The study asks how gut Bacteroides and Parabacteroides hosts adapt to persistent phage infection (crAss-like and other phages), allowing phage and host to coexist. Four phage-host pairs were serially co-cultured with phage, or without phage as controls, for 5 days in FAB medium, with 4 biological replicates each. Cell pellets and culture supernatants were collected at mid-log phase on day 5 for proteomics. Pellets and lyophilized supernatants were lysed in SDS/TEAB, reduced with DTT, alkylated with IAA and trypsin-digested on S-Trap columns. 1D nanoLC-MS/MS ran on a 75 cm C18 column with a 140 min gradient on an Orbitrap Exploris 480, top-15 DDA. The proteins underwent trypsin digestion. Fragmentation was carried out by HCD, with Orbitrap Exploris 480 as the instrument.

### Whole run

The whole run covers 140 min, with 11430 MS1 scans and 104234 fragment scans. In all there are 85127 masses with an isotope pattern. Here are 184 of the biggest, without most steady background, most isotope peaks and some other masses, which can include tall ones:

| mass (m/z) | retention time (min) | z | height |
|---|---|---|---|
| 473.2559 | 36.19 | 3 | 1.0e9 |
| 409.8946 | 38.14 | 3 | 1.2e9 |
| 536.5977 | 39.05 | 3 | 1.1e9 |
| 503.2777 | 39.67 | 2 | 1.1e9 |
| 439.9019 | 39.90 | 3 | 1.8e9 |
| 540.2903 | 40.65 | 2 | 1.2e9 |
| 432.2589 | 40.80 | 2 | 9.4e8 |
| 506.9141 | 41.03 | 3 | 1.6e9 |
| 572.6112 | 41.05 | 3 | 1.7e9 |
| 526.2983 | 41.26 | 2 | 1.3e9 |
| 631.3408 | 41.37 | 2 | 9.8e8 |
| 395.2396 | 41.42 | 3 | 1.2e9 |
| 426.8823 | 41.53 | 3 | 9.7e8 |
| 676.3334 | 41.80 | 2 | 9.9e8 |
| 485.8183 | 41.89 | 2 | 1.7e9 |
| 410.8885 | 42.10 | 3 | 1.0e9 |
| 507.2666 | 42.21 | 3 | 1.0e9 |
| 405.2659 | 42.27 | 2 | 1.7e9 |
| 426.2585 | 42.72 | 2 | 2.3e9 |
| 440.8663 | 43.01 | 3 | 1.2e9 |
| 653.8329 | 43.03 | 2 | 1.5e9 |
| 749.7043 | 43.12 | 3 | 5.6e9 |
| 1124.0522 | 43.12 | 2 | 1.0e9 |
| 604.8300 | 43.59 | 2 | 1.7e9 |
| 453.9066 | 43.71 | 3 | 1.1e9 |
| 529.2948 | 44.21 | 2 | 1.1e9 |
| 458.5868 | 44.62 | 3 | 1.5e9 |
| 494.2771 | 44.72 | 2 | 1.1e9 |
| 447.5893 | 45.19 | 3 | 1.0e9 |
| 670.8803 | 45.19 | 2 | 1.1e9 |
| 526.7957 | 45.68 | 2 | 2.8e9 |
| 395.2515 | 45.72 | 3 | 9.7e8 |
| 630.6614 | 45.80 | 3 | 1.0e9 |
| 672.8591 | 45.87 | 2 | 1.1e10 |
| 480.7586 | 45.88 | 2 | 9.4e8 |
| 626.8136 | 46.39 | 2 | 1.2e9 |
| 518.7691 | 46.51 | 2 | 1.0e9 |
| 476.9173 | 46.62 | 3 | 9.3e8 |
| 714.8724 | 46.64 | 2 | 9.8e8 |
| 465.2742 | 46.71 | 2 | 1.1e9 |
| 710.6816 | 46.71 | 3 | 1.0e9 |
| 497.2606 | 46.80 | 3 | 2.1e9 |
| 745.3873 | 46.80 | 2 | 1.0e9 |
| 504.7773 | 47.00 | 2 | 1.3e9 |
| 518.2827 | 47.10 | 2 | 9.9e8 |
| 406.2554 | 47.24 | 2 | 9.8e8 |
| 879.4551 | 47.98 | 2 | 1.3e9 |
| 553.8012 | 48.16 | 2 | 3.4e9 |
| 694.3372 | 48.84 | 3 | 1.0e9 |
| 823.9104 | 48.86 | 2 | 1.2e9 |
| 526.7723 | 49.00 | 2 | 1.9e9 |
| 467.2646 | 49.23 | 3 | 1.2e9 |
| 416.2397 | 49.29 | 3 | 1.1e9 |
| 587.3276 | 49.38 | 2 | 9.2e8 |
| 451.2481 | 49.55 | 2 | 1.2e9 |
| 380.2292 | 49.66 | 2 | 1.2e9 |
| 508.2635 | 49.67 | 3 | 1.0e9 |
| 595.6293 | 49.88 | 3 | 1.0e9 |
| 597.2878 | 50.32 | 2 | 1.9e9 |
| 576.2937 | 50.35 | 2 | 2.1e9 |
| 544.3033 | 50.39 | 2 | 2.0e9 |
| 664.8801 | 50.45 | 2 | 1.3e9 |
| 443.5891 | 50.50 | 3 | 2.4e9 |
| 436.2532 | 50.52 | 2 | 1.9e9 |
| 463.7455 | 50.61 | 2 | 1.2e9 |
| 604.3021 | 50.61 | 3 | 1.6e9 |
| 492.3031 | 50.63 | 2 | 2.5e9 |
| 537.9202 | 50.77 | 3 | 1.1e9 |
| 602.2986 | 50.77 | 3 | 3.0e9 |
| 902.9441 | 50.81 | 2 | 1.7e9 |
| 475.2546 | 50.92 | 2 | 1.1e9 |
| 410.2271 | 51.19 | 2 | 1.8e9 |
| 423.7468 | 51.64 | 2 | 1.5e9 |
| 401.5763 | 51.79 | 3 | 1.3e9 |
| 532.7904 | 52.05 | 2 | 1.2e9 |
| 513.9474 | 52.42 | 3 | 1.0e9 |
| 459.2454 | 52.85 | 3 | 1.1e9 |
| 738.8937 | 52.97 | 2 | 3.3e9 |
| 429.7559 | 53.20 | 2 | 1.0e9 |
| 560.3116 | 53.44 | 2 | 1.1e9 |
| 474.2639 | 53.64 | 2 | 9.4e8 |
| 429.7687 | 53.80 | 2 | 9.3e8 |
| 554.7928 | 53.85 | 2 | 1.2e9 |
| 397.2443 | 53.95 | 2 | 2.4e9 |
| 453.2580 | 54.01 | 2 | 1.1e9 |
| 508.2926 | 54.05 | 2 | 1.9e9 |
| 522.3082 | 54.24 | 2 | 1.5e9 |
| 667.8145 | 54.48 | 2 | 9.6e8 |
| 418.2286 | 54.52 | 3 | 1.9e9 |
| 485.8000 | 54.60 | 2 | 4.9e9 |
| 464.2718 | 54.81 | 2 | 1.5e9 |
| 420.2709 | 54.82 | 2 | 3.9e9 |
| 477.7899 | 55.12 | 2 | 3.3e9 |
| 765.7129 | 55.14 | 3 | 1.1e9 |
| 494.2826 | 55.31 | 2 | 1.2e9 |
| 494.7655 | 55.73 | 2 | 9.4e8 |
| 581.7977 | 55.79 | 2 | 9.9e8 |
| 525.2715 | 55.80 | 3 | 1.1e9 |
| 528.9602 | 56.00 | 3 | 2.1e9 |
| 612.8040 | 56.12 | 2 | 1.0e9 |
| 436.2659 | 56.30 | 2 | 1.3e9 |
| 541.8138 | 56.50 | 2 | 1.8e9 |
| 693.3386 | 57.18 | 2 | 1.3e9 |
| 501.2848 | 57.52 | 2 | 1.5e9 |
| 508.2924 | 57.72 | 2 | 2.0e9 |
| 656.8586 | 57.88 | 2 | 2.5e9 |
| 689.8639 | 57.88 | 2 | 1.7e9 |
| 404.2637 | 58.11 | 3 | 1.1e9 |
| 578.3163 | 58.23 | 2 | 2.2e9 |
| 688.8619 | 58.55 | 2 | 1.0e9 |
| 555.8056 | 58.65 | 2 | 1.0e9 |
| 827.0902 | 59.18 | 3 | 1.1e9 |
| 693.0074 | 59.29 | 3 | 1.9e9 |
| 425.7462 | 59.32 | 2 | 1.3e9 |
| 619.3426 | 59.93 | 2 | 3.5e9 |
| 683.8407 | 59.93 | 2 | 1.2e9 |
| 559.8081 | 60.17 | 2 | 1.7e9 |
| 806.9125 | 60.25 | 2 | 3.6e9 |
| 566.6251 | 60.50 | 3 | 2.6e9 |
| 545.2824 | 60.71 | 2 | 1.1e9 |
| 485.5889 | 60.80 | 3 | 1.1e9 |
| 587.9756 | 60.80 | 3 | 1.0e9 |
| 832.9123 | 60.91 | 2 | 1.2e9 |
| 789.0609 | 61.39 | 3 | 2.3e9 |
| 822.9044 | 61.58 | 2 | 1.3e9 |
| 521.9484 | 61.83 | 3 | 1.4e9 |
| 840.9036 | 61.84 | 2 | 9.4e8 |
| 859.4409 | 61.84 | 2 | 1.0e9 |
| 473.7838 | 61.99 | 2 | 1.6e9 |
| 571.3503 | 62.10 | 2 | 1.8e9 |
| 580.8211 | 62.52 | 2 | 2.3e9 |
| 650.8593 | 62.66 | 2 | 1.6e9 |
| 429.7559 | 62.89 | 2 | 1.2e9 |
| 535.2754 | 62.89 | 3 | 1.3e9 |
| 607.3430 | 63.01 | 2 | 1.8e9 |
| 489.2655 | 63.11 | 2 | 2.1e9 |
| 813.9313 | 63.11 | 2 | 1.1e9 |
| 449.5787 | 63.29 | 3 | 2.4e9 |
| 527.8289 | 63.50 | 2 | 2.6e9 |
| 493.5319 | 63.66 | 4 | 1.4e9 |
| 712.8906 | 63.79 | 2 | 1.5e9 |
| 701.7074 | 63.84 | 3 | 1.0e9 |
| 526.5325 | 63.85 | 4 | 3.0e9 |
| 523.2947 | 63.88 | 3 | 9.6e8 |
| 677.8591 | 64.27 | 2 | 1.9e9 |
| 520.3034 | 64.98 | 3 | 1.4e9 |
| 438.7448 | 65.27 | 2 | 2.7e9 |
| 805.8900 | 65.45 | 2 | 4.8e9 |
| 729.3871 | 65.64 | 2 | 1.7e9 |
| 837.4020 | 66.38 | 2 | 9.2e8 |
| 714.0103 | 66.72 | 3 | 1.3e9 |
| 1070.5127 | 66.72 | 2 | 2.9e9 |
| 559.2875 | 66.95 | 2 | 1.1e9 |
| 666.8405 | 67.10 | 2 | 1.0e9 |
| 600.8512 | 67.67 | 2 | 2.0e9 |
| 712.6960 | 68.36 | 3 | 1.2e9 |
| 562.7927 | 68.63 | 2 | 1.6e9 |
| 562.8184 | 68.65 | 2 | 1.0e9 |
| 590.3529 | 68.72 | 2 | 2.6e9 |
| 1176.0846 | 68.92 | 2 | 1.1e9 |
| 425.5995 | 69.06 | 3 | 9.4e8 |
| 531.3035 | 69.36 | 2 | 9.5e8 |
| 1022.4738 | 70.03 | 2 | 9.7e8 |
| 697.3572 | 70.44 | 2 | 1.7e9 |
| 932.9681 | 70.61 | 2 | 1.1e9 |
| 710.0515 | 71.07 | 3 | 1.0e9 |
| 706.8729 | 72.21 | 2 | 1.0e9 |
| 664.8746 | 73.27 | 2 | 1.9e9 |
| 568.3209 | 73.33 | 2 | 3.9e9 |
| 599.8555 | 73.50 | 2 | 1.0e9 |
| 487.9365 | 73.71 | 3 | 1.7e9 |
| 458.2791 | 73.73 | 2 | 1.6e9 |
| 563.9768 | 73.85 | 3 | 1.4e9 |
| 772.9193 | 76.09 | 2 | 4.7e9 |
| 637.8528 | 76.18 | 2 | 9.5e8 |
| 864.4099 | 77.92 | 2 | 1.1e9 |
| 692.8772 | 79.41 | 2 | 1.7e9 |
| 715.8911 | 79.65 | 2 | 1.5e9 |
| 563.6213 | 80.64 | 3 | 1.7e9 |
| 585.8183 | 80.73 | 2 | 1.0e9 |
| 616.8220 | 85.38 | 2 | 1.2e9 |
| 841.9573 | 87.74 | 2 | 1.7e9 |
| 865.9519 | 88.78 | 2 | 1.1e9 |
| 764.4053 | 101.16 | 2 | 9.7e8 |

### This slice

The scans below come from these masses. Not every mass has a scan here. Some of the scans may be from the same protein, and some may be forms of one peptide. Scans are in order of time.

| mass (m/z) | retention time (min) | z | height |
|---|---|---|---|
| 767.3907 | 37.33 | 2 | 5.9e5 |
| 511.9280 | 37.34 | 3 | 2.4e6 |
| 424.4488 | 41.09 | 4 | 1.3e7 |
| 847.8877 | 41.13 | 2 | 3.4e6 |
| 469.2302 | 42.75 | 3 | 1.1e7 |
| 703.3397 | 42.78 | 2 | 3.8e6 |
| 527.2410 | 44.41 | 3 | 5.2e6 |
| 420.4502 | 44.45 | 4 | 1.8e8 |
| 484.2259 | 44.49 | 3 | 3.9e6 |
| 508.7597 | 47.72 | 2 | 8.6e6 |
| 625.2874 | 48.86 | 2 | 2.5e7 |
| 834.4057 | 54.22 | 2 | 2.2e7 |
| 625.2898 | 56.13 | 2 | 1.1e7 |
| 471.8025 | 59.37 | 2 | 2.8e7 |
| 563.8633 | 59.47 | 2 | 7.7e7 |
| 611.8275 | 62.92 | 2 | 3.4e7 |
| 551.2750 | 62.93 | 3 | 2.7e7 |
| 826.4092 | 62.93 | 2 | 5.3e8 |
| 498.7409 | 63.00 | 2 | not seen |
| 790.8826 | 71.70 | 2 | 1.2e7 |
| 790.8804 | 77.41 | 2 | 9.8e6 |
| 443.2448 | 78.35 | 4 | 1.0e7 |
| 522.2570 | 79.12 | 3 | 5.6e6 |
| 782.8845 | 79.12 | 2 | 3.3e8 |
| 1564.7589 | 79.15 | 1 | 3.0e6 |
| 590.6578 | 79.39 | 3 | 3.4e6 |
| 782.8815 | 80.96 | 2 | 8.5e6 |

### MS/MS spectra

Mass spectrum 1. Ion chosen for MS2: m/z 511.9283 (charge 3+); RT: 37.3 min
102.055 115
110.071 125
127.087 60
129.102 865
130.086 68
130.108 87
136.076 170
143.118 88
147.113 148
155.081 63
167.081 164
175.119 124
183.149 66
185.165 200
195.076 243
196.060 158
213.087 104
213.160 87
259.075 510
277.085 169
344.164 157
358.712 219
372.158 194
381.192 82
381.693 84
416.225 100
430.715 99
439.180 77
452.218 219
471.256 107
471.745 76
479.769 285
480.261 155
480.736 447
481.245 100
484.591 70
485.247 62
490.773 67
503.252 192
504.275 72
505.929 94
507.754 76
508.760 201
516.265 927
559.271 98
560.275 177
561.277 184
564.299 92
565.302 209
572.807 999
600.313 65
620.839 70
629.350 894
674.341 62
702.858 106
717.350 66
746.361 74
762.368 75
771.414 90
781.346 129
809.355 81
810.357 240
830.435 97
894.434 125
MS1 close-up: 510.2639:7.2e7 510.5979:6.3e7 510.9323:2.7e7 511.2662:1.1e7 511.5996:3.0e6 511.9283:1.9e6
Top candidate: EM(+15.99)ILAEDAEGRRK
Match confidence: 99%
Source protein: Pyruvate, phosphate dikinase (DWX27_00465, A0A412PJ88, Bacteroides intestinalis)
Fragment assignments: {"572.807": "y10^2", "516.265": "y9^2", "629.350": "y11^2", "129.102": "y1-18", "259.075": "b2-18", "358.712": "y6^2", "372.158": "b3-18", "503.252": "b4", "277.085": "b2", "147.113": "y1", "102.055": "a1", "213.087": "b2-64", "416.225": "y7^2", "505.929": "precursor-18^3", "564.299": "y10-17^2", "471.745": "y8-18^2", "507.754": "y9-17^2", "620.839": "y11-17^2", "130.086": "y1-17", "485.247": "b4-18"}

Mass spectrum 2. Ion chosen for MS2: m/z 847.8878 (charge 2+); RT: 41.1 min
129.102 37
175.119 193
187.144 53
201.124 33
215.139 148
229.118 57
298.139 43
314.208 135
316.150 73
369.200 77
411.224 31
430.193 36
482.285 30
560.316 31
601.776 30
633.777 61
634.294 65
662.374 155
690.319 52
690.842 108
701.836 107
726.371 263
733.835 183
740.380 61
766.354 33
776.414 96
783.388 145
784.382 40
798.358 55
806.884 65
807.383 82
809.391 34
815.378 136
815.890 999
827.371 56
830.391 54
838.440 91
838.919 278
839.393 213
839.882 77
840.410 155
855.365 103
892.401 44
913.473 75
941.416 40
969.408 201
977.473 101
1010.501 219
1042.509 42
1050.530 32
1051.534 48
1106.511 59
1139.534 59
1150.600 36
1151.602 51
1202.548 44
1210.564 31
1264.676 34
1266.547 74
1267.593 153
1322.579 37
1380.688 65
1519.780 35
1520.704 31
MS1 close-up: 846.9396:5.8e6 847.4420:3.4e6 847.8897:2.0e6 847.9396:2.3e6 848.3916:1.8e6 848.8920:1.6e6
Top candidate: VESLC(+57.02)EHNPM(+15.99)LGHR
Match confidence: 99%
Source protein: Pyruvate, phosphate dikinase (DWX27_00465, A0A412PJ88, Bacteroides intestinalis)
Fragment assignments: {"815.890": "precursor-64^2", "726.371": "y6", "969.408": "b8", "175.119": "y1", "733.835": "y12^2", "662.374": "y6-64", "840.410": "y7", "701.836": "y12-64^2", "855.365": "b7", "977.473": "y8", "776.414": "y7-64", "369.200": "y3", "913.473": "y8-64", "1266.547": "y10", "316.150": "b3", "633.777": "y10^2", "1106.511": "y9", "229.118": "b2", "827.371": "a7", "798.358": "y13^2", "690.319": "y11^2", "1202.548": "y10-64", "298.139": "b3-18", "941.416": "a8", "766.354": "y13-64^2", "201.124": "a2", "411.224": "b4-18", "601.776": "y10-64^2", "482.285": "y4"}
Likely co-fragmented peptide: TLVIGAEPHTDEQRK (2+, m/z 847.45): b2 215.139, b3 314.208, y4 560.316, y8 1010.501, y12 1380.688

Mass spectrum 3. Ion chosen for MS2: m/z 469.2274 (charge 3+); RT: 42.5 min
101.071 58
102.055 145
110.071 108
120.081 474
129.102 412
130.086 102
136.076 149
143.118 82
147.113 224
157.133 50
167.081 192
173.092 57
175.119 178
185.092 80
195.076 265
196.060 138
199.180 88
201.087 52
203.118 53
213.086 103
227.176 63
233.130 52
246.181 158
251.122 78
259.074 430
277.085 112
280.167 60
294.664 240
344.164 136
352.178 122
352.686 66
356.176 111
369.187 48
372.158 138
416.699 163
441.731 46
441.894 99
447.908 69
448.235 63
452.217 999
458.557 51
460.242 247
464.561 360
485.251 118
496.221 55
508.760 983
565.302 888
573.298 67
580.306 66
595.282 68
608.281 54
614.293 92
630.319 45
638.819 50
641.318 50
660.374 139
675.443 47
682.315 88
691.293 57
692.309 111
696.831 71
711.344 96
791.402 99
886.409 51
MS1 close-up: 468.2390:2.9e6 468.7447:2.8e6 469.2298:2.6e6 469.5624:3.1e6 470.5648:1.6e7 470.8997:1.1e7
Relative to scan 1, the neutral mass is about 128.10 Da lighter. Shared peaks include that scan's b2. Shifted by that mass, divided by the ion's charge: scan 1's y6^2 to 294.664 (y5^2 here), y7^2 to 352.178 (y6^2 here), y9^2 to 452.217 (y8^2 here), y10^2 to 508.760 (y9^2 here), y11^2 to 565.302 (y10^2 here).
Top candidate: EM(+15.99)ILAEDAEGRR
Match confidence: 99%
Source protein: Pyruvate, phosphate dikinase (DWX27_00465, A0A412PJ88, Bacteroides intestinalis)
Fragment assignments: {"452.217": "y8^2", "508.760": "y9^2", "565.302": "y10^2", "259.074": "b2-18", "294.664": "y5^2", "175.119": "y1", "416.699": "y7^2", "102.055": "a1", "372.158": "b3-18", "352.178": "y6^2", "277.085": "b2", "213.086": "b2-64", "199.180": "int IL-28", "227.176": "int IL", "173.092": "int AE-28", "201.087": "int AE", "886.409": "y8-17", "638.819": "y11^2"}

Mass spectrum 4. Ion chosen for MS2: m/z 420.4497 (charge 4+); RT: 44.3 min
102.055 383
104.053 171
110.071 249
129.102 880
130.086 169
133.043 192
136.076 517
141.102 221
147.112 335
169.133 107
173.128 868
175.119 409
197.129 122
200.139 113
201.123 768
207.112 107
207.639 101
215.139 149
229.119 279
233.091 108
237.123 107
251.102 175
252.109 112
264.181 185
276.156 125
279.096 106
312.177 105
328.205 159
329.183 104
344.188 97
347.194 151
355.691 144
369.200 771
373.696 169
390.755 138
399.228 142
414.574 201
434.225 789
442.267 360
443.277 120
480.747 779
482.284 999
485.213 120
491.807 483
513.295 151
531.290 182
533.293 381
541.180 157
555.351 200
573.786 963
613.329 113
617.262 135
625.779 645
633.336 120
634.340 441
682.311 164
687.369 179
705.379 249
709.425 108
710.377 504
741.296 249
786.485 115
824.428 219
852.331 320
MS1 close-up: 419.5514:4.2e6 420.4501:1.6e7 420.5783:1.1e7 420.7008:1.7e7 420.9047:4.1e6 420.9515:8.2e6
Compared with scan 2, this peptide measures about 15.99 Da lighter. Shared peaks include that scan's b2, y1, y3 and y4. Moved by the same mass, divided by the ion's charge: scan 2's y6 to 710.377, y7 to 824.428, y10^2 to 625.779, y11^2 to 682.311.
Top candidate: VESLC(+57.02)EHNPMLGHR
Match confidence: 99%
Source protein: Pyruvate, phosphate dikinase (DWX27_00465, A0A412PJ88, Bacteroides intestinalis)
Fragment assignments: {"482.284": "y4", "369.200": "y3", "201.123": "a2", "625.779": "y10^2", "710.377": "y6", "175.119": "y1", "102.055": "Imm-E", "229.119": "b2", "110.071": "Imm-H", "824.428": "y7", "133.043": "Imm-C(cam)", "104.053": "Imm-M", "682.311": "y11^2", "541.180": "int C(+57.02)EHN", "355.691": "y6^2", "617.262": "y10-17^2", "485.213": "b8^2", "613.329": "y5", "312.177": "y2"}
Likely co-fragmented peptide: AKEIIATVSAEK (3+, m/z 420.58): y1 147.112, b2 200.139, y2 276.156, b3 329.183, y3 347.194, y4 434.225, b4 442.267, y5 533.293, b5 555.351, y6 634.340, y7 705.379

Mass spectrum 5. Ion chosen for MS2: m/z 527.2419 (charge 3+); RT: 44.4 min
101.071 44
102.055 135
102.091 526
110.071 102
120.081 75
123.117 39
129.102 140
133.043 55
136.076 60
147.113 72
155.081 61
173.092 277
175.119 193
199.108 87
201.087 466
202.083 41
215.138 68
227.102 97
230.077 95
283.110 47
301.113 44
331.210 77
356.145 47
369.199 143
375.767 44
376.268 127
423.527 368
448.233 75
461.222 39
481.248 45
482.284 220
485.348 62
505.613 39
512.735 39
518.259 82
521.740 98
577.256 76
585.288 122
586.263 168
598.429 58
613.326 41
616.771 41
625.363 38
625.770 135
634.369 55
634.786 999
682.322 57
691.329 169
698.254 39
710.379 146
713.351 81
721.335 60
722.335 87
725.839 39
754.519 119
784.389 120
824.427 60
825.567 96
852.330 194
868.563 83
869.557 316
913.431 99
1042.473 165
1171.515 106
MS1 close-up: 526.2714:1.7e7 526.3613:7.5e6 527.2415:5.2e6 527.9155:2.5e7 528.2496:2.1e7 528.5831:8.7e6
Relative to scan 4, the neutral mass is about 99.07 Da lighter. The peaks in common include that scan's y1, y3, y4, y5, y6, y7 and y11^2.
Top candidate: ESLC(+57.02)EHNPMLGHR
Match confidence: 99%
Source protein: Pyruvate, phosphate dikinase (DWX27_00465, A0A412PJ88, Bacteroides intestinalis)
Fragment assignments: {"482.284": "y4", "852.330": "b7-18", "175.119": "y1", "710.379": "y6", "369.199": "y3", "102.055": "a1", "110.071": "Imm-H", "824.427": "y7", "682.322": "y11^2", "133.043": "Imm-C(cam)", "481.248": "y8^2", "613.326": "y5", "616.771": "y10-18^2", "725.839": "y12^2"}

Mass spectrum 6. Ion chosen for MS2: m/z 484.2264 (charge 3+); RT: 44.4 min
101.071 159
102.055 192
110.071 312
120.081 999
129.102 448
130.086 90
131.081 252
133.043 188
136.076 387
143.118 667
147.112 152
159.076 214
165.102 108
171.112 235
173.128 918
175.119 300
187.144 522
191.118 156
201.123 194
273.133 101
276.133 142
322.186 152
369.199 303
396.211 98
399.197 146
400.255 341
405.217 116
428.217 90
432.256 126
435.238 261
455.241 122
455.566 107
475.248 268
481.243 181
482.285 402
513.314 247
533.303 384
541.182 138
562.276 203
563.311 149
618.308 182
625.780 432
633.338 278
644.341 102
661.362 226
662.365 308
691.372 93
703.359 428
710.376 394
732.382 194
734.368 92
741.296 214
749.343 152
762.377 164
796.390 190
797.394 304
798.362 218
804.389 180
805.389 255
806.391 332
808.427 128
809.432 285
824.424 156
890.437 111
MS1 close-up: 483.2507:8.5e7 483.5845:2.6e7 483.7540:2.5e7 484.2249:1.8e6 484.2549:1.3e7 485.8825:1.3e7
Against scan 5, this peptide measures about 129.05 Da lighter. Recurring here: that scan's y1, y3, y4, y6, y7 and y8^2.
Top candidate: SLC(+57.02)EHNPMLGHR
Match confidence: 99%
Source protein: Pyruvate, phosphate dikinase (DWX27_00465, A0A412PJ88, Bacteroides intestinalis)
Fragment assignments: {"173.128": "a2", "625.780": "y10^2", "482.285": "y4", "710.376": "y6", "110.071": "Imm-H", "369.199": "y3", "175.119": "y1", "741.296": "b6", "201.123": "b2", "102.055": "Imm-E", "133.043": "Imm-C(cam)", "481.243": "y8^2", "824.424": "y7", "541.182": "int C(+57.02)EHN"}

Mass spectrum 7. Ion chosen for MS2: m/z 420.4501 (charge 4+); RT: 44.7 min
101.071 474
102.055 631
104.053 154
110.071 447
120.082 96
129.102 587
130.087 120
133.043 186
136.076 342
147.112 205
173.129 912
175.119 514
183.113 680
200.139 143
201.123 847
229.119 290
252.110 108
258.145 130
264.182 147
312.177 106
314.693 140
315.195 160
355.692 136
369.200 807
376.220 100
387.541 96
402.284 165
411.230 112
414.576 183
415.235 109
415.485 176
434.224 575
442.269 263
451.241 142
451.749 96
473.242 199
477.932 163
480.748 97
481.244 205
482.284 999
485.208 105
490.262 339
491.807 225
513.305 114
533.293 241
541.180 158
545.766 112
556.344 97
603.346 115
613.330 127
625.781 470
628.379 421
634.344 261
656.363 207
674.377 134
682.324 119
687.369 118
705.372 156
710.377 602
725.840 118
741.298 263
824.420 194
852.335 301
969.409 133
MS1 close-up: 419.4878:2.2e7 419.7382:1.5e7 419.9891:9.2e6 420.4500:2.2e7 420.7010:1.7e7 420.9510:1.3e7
Same precursor as scan 4 and at about the same time. Shared peaks include that scan's y3, y4, y5, y6, y6^2, y7, y10^2 and y11^2.
Top candidate: VESLC(+57.02)EHNPMLGHR
Match confidence: 99%
Source protein: Pyruvate, phosphate dikinase (DWX27_00465, A0A412PJ88, Bacteroides intestinalis)
Fragment assignments: {"482.284": "y4", "201.123": "a2", "369.200": "y3", "102.055": "Imm-E", "710.377": "y6", "175.119": "y1", "625.781": "y10^2", "110.071": "Imm-H", "229.119": "b2", "481.244": "y8^2", "824.420": "y7", "133.043": "Imm-C(cam)", "541.180": "int C(+57.02)EHN", "104.053": "Imm-M", "355.692": "y6^2", "969.409": "b8", "613.330": "y5", "682.324": "y11^2", "725.840": "y12^2", "545.766": "y9^2", "312.177": "y2", "485.208": "b8^2"}
Likely co-fragmented peptide: AKEIIATVSAEK (3+, m/z 420.58): y1 147.112, b2 200.139, y4 434.224, b4 442.269, y5 533.293, y6 634.344

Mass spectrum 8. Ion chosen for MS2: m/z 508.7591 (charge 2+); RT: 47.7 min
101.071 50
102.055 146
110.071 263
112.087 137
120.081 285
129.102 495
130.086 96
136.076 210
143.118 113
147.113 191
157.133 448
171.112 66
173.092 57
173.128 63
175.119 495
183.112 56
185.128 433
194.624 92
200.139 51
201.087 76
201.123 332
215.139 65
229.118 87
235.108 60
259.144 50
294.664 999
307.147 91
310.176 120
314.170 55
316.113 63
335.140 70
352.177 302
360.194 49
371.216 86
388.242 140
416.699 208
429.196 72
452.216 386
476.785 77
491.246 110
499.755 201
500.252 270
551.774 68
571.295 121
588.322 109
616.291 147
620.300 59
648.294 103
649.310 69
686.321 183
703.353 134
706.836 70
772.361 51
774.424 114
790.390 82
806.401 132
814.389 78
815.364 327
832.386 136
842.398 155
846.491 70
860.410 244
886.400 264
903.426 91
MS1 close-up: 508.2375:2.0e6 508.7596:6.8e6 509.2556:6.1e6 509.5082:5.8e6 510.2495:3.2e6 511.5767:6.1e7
Relative to scan 3, the neutral mass is about 389.16 Da lighter. The peaks in common include scan 3's y1, y5^2, y6^2, y7^2 and y8^2.
Top candidate: LAEDAEGRR
Match confidence: 99%
Source protein: Pyruvate, phosphate dikinase (DWX27_00465, A0A412PJ88, Bacteroides intestinalis)
Fragment assignments: {"294.664": "y5^2", "175.119": "y1", "157.133": "a2", "185.128": "b2", "452.216": "y8^2", "815.364": "y7-17", "352.177": "y6^2", "500.252": "precursor-17^2", "886.400": "y8-17", "416.699": "y7^2", "499.755": "precursor-18^2", "686.321": "y6-17", "842.398": "b8", "102.055": "Imm-E", "388.242": "y3", "112.087": "Imm-R-17", "832.386": "y7", "703.353": "y6", "571.295": "y5-17", "588.322": "y5", "903.426": "y8", "371.216": "y3-17", "814.389": "y7-18", "201.087": "int AE", "429.196": "b4", "316.113": "int AED", "173.092": "int AE-28", "314.170": "b3", "259.144": "y4^2"}

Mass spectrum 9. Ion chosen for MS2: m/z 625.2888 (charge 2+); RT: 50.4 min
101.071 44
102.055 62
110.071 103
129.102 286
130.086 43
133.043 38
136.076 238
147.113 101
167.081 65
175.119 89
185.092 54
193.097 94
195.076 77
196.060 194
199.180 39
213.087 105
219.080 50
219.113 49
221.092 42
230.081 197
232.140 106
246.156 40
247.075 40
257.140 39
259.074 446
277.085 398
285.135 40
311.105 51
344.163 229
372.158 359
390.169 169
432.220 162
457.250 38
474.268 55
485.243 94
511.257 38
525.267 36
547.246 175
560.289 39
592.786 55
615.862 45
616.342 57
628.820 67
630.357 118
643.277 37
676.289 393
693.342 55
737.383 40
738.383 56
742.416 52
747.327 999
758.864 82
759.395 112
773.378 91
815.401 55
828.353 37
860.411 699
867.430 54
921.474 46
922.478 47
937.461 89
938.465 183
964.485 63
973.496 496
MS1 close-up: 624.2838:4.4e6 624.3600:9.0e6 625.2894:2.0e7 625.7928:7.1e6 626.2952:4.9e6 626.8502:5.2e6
Top candidate: EM(+15.99)ILAEDAEGR
Match confidence: 99%
Source protein: Pyruvate, phosphate dikinase (DWX27_00465, A0A412PJ88, Bacteroides intestinalis)
Fragment assignments: {"747.327": "y7", "860.411": "y8", "973.496": "y9", "259.074": "b2-18", "277.085": "b2", "676.289": "y6", "372.158": "b3-18", "547.246": "y5", "390.169": "b3", "432.220": "y4", "232.140": "y2", "213.087": "b2-64", "485.243": "b4-18", "175.119": "y1", "102.055": "a1"}

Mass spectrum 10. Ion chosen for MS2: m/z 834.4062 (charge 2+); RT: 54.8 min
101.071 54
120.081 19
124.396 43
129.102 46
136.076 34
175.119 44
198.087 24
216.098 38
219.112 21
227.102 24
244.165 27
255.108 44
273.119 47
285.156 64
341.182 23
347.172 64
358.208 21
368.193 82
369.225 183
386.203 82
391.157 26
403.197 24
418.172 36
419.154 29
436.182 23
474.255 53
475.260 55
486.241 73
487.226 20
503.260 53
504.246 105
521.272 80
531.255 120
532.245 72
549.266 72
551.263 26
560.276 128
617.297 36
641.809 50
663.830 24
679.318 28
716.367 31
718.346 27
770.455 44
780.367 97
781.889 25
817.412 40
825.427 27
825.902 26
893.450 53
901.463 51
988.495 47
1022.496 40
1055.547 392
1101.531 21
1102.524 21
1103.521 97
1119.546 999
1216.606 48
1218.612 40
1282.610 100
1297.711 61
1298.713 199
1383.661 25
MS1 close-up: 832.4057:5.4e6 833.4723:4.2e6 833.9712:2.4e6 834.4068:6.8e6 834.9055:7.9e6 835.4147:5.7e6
Top candidate: LGNTYPEITQM(+15.99)QTR
Match confidence: 99%
Source protein: Pyruvate, phosphate dikinase (DWX27_00465, A0A412PJ88, Bacteroides intestinalis)
Fragment assignments: {"1119.546": "y9", "1055.547": "y9-64", "560.276": "y9^2", "531.255": "b5-18", "1282.610": "y10", "780.367": "y6", "368.193": "b4-18", "386.203": "b4", "521.272": "a5", "549.266": "b5", "532.245": "b5-17", "285.156": "b3", "101.071": "Imm-Q", "893.450": "y7", "641.809": "y10^2", "273.119": "int GNT", "255.108": "int GNT-18", "175.119": "y1", "1022.496": "y8", "1218.612": "y10-64", "216.098": "int NT", "136.076": "Imm-Y", "716.367": "y6-64", "679.318": "y5", "551.263": "y4", "1383.661": "y11", "198.087": "int NT-18", "227.102": "int PE", "436.182": "int GNTY", "358.208": "a4", "1101.531": "y9-18", "1102.524": "y9-17"}

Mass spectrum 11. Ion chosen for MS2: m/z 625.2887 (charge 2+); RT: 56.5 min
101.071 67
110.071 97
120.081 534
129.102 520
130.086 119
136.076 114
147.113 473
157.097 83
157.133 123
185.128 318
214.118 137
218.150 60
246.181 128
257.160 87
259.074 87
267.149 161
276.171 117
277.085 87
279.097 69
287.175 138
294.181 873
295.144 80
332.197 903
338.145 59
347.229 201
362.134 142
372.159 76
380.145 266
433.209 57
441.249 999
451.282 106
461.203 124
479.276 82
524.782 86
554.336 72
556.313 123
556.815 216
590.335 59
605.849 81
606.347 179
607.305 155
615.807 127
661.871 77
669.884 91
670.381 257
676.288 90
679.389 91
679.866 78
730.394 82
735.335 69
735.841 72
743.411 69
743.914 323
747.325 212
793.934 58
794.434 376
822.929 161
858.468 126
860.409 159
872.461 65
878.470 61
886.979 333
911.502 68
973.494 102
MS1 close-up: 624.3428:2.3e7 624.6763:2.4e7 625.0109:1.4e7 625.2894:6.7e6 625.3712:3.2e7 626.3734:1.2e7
Same precursor as scan 9, but 6 min later. Recurring here: that scan's b2, y6, y7, y8 and y9.
Top candidate: EM(+15.99)ILAEDAEGR
Match confidence: 90%
Source protein: Pyruvate, phosphate dikinase (DWX27_00465, A0A412PJ88, Bacteroides intestinalis)
Fragment assignments: {"747.325": "y7", "860.409": "y8", "973.494": "y9", "676.288": "y6", "277.085": "b2", "259.074": "b2-18", "372.159": "b3-18"}

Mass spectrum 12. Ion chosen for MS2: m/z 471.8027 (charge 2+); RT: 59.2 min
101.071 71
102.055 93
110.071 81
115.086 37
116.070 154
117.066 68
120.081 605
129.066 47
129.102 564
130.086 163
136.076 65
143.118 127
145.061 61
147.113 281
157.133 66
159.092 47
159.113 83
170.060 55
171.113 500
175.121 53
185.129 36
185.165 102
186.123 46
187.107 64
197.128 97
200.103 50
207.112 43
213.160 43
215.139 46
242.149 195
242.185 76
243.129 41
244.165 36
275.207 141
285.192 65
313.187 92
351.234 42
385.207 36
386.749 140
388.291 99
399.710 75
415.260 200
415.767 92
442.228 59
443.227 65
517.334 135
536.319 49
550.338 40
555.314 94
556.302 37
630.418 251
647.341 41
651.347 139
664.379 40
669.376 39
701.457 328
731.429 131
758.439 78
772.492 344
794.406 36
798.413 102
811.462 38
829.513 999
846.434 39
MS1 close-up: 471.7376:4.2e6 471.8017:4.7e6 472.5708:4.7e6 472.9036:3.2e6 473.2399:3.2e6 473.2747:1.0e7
Top candidate: LGAALELKK
Match confidence: 99%
Source protein: Pyruvate, phosphate dikinase (DWX27_00465, A0A412PJ88, Bacteroides intestinalis)
Fragment assignments: {"829.513": "y8", "129.102": "y1-18", "171.113": "b2", "772.492": "y7", "701.457": "y6", "147.113": "y1", "630.418": "y5", "415.260": "y8^2", "242.149": "b3", "130.086": "y1-17", "275.207": "y2", "386.749": "y7^2", "517.334": "y4", "143.118": "a2", "388.291": "y3", "555.314": "b6", "102.055": "Imm-E", "313.187": "b4", "242.185": "int LK", "101.071": "int GA-28", "157.133": "int AL-28", "285.192": "a4", "200.103": "int GAA", "129.066": "int GA", "351.234": "y6^2", "185.129": "int AL", "385.207": "int AALE"}

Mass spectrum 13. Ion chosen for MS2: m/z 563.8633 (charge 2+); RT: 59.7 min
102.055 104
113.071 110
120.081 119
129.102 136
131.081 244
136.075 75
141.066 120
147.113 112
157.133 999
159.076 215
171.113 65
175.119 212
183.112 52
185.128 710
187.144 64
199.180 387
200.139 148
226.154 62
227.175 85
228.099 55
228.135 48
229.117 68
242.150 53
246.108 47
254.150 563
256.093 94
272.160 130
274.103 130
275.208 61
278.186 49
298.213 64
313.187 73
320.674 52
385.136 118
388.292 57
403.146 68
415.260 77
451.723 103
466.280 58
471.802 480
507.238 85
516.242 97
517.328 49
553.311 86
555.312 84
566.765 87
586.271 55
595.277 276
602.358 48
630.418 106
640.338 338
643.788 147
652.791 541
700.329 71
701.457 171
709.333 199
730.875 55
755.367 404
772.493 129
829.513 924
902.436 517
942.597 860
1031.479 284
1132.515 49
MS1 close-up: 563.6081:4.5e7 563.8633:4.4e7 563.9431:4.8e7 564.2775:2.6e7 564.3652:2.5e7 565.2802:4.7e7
Against scan 12, the neutral mass is about 184.12 Da heavier. The peaks in common include that scan's y1, y2, y3, y5, y6, y7, y8 and y8^2.
Top candidate: AILGAALELKK
Match confidence: 99%
Source protein: Pyruvate, phosphate dikinase (DWX27_00465, A0A412PJ88, Bacteroides intestinalis)
Fragment assignments: {"157.133": "a2", "829.513": "y8", "942.597": "y9", "185.128": "b2", "471.802": "y9^2", "701.457": "y6", "129.102": "y1-18", "772.493": "y7", "147.113": "y1", "630.418": "y5", "102.055": "Imm-E", "415.260": "y8^2", "313.187": "int LGAA", "298.213": "b3", "275.208": "y2", "388.292": "y3", "242.150": "int LGA"}
Likely co-fragmented peptide: GTLIDGTEFDSSYKR (3+, m/z 563.61): b2 159.076, y1 175.119, b3 272.160, y3 466.280, y4 553.311, y5 640.338, y6 755.367, y7 902.436, y8 1031.479

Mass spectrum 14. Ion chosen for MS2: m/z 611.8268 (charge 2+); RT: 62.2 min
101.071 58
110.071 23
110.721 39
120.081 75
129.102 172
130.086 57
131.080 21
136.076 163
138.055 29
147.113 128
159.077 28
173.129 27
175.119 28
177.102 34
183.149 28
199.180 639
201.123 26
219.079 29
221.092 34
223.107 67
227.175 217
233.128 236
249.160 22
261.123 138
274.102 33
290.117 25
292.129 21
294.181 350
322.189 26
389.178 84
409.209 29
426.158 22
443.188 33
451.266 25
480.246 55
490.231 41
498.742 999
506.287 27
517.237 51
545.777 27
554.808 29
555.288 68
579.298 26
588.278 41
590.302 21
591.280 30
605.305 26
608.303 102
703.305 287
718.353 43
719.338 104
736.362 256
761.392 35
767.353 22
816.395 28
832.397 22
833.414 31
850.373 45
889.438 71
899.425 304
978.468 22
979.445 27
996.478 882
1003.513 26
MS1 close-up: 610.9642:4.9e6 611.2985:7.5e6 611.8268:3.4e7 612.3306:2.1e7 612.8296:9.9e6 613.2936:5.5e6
Top candidate: ILPYQQADFK
Match confidence: 99%
Source protein: Pyruvate, phosphate dikinase (DWX27_00465, A0A412PJ88, Bacteroides intestinalis)
Fragment assignments: {"498.742": "y8^2", "996.478": "y8", "199.180": "a2", "294.181": "y2", "899.425": "y7", "703.305": "int PYQQAD", "736.362": "y6", "233.128": "int PY-28", "227.175": "b2", "129.102": "y1-18", "136.076": "Imm-Y", "261.123": "int PY", "147.113": "y1", "719.338": "y6-17", "608.303": "y5", "120.081": "Imm-F", "555.288": "y9^2", "101.071": "Imm-Q", "130.086": "y1-17", "480.246": "y4", "517.237": "int PYQQ", "718.353": "y6-18", "490.231": "y8-17^2", "588.278": "int PYQQA", "443.188": "int QQAD", "591.280": "y5-17", "409.209": "y3", "979.445": "y8-17", "978.468": "y8-18", "292.129": "int YQ"}

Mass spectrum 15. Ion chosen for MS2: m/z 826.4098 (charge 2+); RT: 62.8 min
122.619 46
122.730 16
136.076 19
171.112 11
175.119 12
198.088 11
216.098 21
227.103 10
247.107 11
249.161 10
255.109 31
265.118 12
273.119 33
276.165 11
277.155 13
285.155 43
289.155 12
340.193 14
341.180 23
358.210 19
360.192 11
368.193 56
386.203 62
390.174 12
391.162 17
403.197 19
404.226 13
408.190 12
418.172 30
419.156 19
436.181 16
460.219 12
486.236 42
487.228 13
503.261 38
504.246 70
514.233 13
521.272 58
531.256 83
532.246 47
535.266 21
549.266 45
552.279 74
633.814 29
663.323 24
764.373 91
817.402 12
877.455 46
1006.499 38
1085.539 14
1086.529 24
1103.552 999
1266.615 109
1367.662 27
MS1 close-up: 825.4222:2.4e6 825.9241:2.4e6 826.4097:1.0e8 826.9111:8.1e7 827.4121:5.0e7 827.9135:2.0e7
Relative to scan 10, this peptide measures about 15.99 Da lighter. The peaks in common include that scan's b3, b4, b5 and y1. Shifted by that mass: scan 10's y4 to 535.266, y5 to 663.323, y6 to 764.373, y7 to 877.455, y8 to 1006.499.
Top candidate: LGNTYPEITQMQTR
Match confidence: 99%
Source protein: Pyruvate, phosphate dikinase (DWX27_00465, A0A412PJ88, Bacteroides intestinalis)
Fragment assignments: {"1103.552": "y9", "1266.615": "y10", "764.373": "y6", "531.256": "b5-18", "552.279": "y9^2", "386.203": "b4", "521.272": "a5", "368.193": "b4-18", "532.246": "b5-17", "877.455": "y7", "549.266": "b5", "285.155": "b3", "1006.499": "y8", "273.119": "int GNT", "255.109": "int GNT-18", "633.814": "y10^2", "1367.662": "y11", "663.323": "y5", "1086.529": "y9-17", "535.266": "y4", "216.098": "int NT", "358.210": "a4", "136.076": "Imm-Y", "436.181": "int GNTY", "1085.539": "y9-18", "404.226": "y3", "265.118": "int TY", "175.119": "y1", "817.402": "precursor-18^2", "247.107": "int TY-18", "198.088": "int NT-18", "171.112": "b2", "276.165": "y2", "227.103": "int PE"}

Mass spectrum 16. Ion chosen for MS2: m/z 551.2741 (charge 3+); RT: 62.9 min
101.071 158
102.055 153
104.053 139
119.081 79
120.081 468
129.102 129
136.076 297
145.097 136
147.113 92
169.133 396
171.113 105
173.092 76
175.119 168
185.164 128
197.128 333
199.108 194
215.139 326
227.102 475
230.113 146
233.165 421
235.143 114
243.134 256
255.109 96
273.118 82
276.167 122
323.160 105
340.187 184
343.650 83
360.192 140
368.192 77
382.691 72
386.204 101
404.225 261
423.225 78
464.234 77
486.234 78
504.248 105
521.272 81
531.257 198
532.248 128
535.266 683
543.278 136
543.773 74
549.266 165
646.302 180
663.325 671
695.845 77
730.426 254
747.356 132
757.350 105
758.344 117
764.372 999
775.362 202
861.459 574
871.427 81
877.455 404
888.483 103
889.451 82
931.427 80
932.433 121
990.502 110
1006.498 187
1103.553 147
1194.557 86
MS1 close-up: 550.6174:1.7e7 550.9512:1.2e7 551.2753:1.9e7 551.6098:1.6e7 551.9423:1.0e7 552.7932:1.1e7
The same neutral mass as scan 15, in a different charge state and at about the same time. Recurring here: scan 15's y2, y3, y4, y5, y6, y7, y8 and y9.
Top candidate: LGNTYPEITQMQTR
Match confidence: 99%
Source protein: Pyruvate, phosphate dikinase (DWX27_00465, A0A412PJ88, Bacteroides intestinalis)
Fragment assignments: {"764.372": "y6", "535.266": "y4", "663.325": "y5", "227.102": "int PE", "877.455": "y7", "197.128": "int IT-18", "215.139": "int IT", "136.076": "Imm-Y", "404.225": "y3", "243.134": "int EI", "775.362": "b7", "531.257": "b5-18", "199.108": "int PE-28", "1006.498": "y8", "340.187": "int PEI", "646.302": "y5-17", "175.119": "y1", "549.266": "b5", "101.071": "Imm-Q", "102.055": "Imm-E", "1103.553": "y9", "230.113": "int TQ", "104.053": "Imm-M", "543.278": "y9-18^2", "276.167": "y2", "171.113": "b2", "323.160": "y5-18^2", "757.350": "b7-18", "386.204": "b4", "255.109": "int GNT-18", "273.118": "int GNT", "871.427": "b8-17", "521.272": "a5", "368.192": "b4-18", "382.691": "y6^2"}

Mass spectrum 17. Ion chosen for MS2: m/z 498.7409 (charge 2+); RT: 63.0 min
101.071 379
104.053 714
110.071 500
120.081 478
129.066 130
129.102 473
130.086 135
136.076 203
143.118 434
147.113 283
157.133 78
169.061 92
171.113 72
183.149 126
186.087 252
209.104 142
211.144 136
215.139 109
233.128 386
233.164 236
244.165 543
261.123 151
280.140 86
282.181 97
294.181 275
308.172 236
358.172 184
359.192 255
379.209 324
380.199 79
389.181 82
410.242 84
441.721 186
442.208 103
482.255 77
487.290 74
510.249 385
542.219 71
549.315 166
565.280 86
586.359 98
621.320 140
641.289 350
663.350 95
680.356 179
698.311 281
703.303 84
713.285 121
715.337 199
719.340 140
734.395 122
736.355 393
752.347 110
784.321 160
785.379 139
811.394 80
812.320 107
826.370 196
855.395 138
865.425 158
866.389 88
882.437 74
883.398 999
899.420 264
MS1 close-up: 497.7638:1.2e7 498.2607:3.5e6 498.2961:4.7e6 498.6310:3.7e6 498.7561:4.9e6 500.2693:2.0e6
Against scan 14, the neutral mass is about 226.17 Da lighter. Shared peaks include scan 14's y1, y2, y6 and y7.
Top candidate: PYQQADFK
Match confidence: 98%
Source protein: Pyruvate, phosphate dikinase (DWX27_00465, A0A412PJ88, Bacteroides intestinalis)
Fragment assignments: {"120.081": "Imm-F", "129.102": "y1-18", "736.355": "y6", "233.128": "a2", "101.071": "Imm-Q", "147.113": "y1", "294.181": "y2", "899.420": "y7", "136.076": "Imm-Y", "261.123": "b2", "719.340": "y6-17", "130.086": "y1-17", "703.303": "b6", "389.181": "b3"}

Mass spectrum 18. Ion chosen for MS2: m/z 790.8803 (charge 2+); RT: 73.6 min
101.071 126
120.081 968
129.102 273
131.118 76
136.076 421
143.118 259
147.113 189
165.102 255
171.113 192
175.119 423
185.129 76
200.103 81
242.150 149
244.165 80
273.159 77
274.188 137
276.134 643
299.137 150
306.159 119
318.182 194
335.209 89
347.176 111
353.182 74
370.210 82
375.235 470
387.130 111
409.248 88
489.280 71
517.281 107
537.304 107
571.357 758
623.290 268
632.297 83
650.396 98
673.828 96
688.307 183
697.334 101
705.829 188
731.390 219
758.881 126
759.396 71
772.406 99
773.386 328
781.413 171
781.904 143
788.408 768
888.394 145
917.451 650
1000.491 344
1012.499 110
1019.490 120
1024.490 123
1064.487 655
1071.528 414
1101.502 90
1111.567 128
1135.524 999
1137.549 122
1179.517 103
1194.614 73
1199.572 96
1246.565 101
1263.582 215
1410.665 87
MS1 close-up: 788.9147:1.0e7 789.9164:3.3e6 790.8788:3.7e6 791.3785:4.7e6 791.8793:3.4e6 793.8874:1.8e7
Top candidate: GIFQAM(+15.99)EGC(+57.02)PVTVR
Match confidence: 99%
Source protein: Pyruvate, phosphate dikinase (DWX27_00465, A0A412PJ88, Bacteroides intestinalis)
Fragment assignments: {"1135.524": "y10", "120.081": "Imm-F", "788.408": "y7", "571.357": "y5", "1064.487": "y9", "917.451": "y8", "276.134": "int FQ", "375.235": "y3", "175.119": "y1", "1071.528": "y10-64", "1000.491": "y9-64", "623.290": "y11-18^2", "143.118": "a2", "731.390": "y6", "1263.582": "y11", "318.182": "b3", "171.113": "b2", "705.829": "y12^2", "274.188": "y2", "101.071": "Imm-Q", "758.881": "precursor-64^2", "517.281": "b5", "1246.565": "y11-17", "673.828": "y12-64^2", "632.297": "y11^2", "200.103": "int QA", "489.280": "a5"}

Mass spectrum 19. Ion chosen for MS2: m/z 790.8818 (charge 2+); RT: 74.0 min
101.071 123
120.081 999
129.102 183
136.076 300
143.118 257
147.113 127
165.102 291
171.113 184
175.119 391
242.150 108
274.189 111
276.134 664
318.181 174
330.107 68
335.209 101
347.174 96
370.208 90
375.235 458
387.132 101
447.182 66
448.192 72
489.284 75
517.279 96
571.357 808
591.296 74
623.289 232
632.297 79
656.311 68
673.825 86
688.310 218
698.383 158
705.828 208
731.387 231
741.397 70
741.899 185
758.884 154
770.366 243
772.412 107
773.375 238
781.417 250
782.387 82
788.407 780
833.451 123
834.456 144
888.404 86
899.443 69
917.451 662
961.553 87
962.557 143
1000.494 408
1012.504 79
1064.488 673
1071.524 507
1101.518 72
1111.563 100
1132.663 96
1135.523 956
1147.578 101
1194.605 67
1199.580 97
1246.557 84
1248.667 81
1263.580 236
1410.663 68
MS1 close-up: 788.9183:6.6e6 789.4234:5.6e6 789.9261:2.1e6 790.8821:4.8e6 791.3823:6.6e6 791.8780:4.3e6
Same precursor as scan 18 and at about the same time. The peaks in common include that scan's y6, y7, y8, y9, y10, y11, y11^2 and y12^2.
Top candidate: GIFQAM(+15.99)EGC(+57.02)PVTVR
Match confidence: 99%
Source protein: Pyruvate, phosphate dikinase (DWX27_00465, A0A412PJ88, Bacteroides intestinalis)
Fragment assignments: {"120.081": "Imm-F", "1135.523": "y10", "571.357": "y5", "788.407": "y7", "1064.488": "y9", "276.134": "int FQ", "917.451": "y8", "1071.524": "y10-64", "375.235": "y3", "1000.494": "y9-64", "175.119": "y1", "143.118": "a2", "1263.580": "y11", "623.289": "y11-18^2", "731.387": "y6", "705.828": "y12^2", "171.113": "b2", "318.181": "b3", "758.884": "precursor-64^2", "101.071": "Imm-Q", "274.189": "y2", "1199.580": "y11-64", "347.174": "int FQA", "517.279": "b5", "673.825": "y12-64^2", "1246.557": "y11-17", "632.297": "y11^2", "489.284": "a5", "899.443": "y8-18", "1410.663": "y12"}

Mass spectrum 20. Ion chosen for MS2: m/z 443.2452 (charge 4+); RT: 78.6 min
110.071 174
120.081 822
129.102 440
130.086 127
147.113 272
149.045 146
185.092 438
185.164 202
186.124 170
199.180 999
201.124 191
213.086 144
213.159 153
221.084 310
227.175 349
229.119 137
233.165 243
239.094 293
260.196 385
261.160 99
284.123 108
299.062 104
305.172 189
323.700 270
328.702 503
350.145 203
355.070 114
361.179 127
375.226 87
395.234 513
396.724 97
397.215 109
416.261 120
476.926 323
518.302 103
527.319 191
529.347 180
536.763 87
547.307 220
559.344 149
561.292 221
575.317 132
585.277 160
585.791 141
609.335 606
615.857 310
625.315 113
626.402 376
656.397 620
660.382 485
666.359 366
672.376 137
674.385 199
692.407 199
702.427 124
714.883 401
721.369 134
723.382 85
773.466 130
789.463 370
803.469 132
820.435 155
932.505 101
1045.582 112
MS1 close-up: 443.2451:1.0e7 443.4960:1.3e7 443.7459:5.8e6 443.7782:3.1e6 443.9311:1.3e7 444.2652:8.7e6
Top candidate: LLDPPLHEFVPHDLK
Match confidence: 99%
Source protein: Pyruvate, phosphate dikinase (DWX27_00465, A0A412PJ88, Bacteroides intestinalis)
Fragment assignments: {"199.180": "a2", "120.081": "Imm-F", "609.335": "y5", "129.102": "y1-18", "714.883": "y12^2", "260.196": "y2", "666.359": "y11^2", "227.175": "b2", "476.926": "y12^3", "147.113": "y1", "561.292": "y9^2", "350.145": "int PHD", "305.172": "y5^2", "110.071": "Imm-H", "820.435": "y14-17^2", "721.369": "int PPLHEF", "130.086": "y1-17", "518.302": "b5-18", "375.226": "y3", "723.382": "int PLHEFV"}
Likely co-fragmented peptide: VGKLEFPDALLK (3+, m/z 443.93): b5 527.319, y5 559.344, y6 656.397, b6 674.385, y7 803.469, y8 932.505

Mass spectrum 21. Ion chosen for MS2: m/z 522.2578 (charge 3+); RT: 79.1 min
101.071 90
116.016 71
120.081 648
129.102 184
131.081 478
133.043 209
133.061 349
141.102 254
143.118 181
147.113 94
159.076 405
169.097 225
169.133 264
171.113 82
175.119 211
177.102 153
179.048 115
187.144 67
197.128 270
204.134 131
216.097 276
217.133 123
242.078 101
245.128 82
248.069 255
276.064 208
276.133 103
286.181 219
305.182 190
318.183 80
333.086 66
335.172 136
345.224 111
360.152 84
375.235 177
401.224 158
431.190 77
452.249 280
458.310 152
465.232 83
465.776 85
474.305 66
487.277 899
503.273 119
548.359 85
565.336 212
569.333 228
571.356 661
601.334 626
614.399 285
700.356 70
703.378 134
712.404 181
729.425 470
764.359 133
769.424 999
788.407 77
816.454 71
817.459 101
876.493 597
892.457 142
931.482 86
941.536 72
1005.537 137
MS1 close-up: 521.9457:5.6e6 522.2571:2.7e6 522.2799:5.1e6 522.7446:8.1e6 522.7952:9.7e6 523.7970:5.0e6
Against scan 18, the neutral mass is about 15.99 Da lighter. The peaks in common include scan 18's b2, b3, y1, y3, y5 and y7.
Top candidate: GIFQAMEGC(+57.02)PVTVR
Match confidence: 99%
Source protein: Pyruvate, phosphate dikinase (DWX27_00465, A0A412PJ88, Bacteroides intestinalis)
Fragment assignments: {"571.356": "y5", "120.081": "Imm-F", "286.181": "y5^2", "175.119": "y1", "133.043": "Imm-C(cam)", "143.118": "a2", "375.235": "y3", "101.071": "Imm-Q", "171.113": "b2", "318.183": "b3", "788.407": "y7", "474.305": "y4"}
Likely co-fragmented peptide: SAGFPVIKDLM(+15.99)VDR (3+, m/z 521.95): b2 159.076, b3 216.097, y6 764.359, y7 892.457, y8 1005.537

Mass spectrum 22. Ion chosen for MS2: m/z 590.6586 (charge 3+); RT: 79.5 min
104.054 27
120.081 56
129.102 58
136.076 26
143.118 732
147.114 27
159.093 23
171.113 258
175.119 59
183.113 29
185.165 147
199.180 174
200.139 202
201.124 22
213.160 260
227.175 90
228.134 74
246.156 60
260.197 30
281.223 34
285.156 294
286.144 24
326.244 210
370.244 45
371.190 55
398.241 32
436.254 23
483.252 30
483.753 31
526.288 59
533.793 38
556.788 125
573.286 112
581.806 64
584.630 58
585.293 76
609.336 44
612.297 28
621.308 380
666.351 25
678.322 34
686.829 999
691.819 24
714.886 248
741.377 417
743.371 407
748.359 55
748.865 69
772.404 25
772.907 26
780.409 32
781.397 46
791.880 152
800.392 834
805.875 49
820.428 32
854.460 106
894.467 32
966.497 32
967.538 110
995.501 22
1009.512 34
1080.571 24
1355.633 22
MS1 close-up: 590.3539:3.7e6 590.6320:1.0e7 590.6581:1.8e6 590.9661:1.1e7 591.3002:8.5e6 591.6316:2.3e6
Same neutral mass as scan 20, in a different charge state. Recurring here: scan 20's b2, y1, y2, y5, y11^2 and y12^2.
Top candidate: LLDPPLHEFVPHDLK
Match confidence: 90%
Source protein: Pyruvate, phosphate dikinase (DWX27_00465, A0A412PJ88, Bacteroides intestinalis)
Fragment assignments: {"714.886": "y12^2", "199.180": "a2", "227.175": "b2", "129.102": "y1-18", "120.081": "Imm-F", "609.336": "y5", "820.428": "y14-17^2", "966.497": "y8-18", "483.753": "y8-18^2", "260.197": "y2", "147.114": "y1", "772.907": "y13^2 isotope", "666.351": "y11^2", "772.404": "y13^2"}
Likely co-fragmented peptide: VLILPAPAEEK (2+, m/z 590.35): b2 213.160, b3 326.244, y5 573.286, y7 741.377, y8 854.460

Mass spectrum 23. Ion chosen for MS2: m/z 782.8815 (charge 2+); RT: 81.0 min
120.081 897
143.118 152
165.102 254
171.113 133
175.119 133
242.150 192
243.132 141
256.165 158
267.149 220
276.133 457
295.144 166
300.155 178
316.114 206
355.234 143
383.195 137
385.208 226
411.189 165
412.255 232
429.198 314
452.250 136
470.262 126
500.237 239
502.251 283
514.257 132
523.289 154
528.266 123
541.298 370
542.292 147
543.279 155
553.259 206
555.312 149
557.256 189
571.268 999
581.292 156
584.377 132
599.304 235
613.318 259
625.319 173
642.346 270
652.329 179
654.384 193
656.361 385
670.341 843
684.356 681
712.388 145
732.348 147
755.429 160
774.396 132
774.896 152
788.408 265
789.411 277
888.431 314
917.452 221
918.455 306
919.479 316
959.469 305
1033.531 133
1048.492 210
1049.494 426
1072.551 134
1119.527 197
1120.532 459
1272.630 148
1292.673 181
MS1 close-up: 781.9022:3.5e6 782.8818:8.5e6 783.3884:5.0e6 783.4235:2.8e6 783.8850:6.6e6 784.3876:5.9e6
Same neutral mass as scan 21, in a different charge state, but 2 min later. The peaks in common include scan 21's b2, y1 and y7.
Top candidate: GIFQAMEGC(+57.02)PVTVR
Match confidence: 90%
Source protein: Pyruvate, phosphate dikinase (DWX27_00465, A0A412PJ88, Bacteroides intestinalis)
Fragment assignments: {"120.081": "Imm-F", "788.408": "y7", "917.452": "y8", "1048.492": "y9", "1119.527": "y10", "143.118": "a2", "171.113": "b2", "175.119": "y1"}

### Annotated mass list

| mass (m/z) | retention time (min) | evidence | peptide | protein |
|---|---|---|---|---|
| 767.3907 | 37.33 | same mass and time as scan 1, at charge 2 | EM(+15.99)ILAEDAEGRRK | Pyruvate, phosphate dikinase (A0A412PJ88) |
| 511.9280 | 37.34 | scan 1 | EM(+15.99)ILAEDAEGRRK | Pyruvate, phosphate dikinase (A0A412PJ88) |
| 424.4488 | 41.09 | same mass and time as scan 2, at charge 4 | VESLC(+57.02)EHNPM(+15.99)LGHR | Pyruvate, phosphate dikinase (A0A412PJ88) |
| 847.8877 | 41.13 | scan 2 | VESLC(+57.02)EHNPM(+15.99)LGHR | Pyruvate, phosphate dikinase (A0A412PJ88) |
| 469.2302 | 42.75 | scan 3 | EM(+15.99)ILAEDAEGRR | Pyruvate, phosphate dikinase (A0A412PJ88) |
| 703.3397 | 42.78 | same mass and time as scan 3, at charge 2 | EM(+15.99)ILAEDAEGRR | Pyruvate, phosphate dikinase (A0A412PJ88) |
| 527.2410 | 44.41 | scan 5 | ESLC(+57.02)EHNPMLGHR | Pyruvate, phosphate dikinase (A0A412PJ88) |
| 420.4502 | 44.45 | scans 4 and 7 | VESLC(+57.02)EHNPMLGHR | Pyruvate, phosphate dikinase (A0A412PJ88) |
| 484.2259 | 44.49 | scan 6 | SLC(+57.02)EHNPMLGHR | Pyruvate, phosphate dikinase (A0A412PJ88) |
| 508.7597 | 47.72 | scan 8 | LAEDAEGRR | Pyruvate, phosphate dikinase (A0A412PJ88) |
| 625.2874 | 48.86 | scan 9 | EM(+15.99)ILAEDAEGR | Pyruvate, phosphate dikinase (A0A412PJ88) |
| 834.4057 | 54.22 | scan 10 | LGNTYPEITQM(+15.99)QTR | Pyruvate, phosphate dikinase (A0A412PJ88) |
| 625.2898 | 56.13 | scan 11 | EM(+15.99)ILAEDAEGR | Pyruvate, phosphate dikinase (A0A412PJ88) |
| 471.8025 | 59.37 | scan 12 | LGAALELKK | Pyruvate, phosphate dikinase (A0A412PJ88) |
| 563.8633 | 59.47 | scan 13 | AILGAALELKK | Pyruvate, phosphate dikinase (A0A412PJ88) |
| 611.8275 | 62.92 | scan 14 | ILPYQQADFK | Pyruvate, phosphate dikinase (A0A412PJ88) |
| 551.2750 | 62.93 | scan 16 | LGNTYPEITQMQTR | Pyruvate, phosphate dikinase (A0A412PJ88) |
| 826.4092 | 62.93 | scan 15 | LGNTYPEITQMQTR | Pyruvate, phosphate dikinase (A0A412PJ88) |
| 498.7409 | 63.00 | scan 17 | PYQQADFK | Pyruvate, phosphate dikinase (A0A412PJ88) |
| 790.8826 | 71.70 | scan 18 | GIFQAM(+15.99)EGC(+57.02)PVTVR | Pyruvate, phosphate dikinase (A0A412PJ88) |
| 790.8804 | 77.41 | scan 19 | GIFQAM(+15.99)EGC(+57.02)PVTVR | Pyruvate, phosphate dikinase (A0A412PJ88) |
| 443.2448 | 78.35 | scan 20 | LLDPPLHEFVPHDLK | Pyruvate, phosphate dikinase (A0A412PJ88) |
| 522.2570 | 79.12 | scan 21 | GIFQAMEGC(+57.02)PVTVR | Pyruvate, phosphate dikinase (A0A412PJ88) |
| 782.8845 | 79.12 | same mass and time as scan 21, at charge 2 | GIFQAMEGC(+57.02)PVTVR | Pyruvate, phosphate dikinase (A0A412PJ88) |
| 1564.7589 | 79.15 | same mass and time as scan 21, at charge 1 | GIFQAMEGC(+57.02)PVTVR | Pyruvate, phosphate dikinase (A0A412PJ88) |
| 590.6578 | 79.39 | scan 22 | LLDPPLHEFVPHDLK | Pyruvate, phosphate dikinase (A0A412PJ88) |
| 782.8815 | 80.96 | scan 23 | GIFQAMEGC(+57.02)PVTVR | Pyruvate, phosphate dikinase (A0A412PJ88) |

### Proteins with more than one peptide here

- Scans 1, 2, 3, 4, 5, 6, 7, 8, 9, 10, 11, 12, 13, 14, 15, 16, 17, 18, 19, 20, 21, 22 and 23: 14 peptides of Pyruvate, phosphate dikinase (DWX27_00465, A0A412PJ88, Bacteroides intestinalis). These scans cover residues 611-623, 628-666, 686-699 and 703-727 of its 908 residues.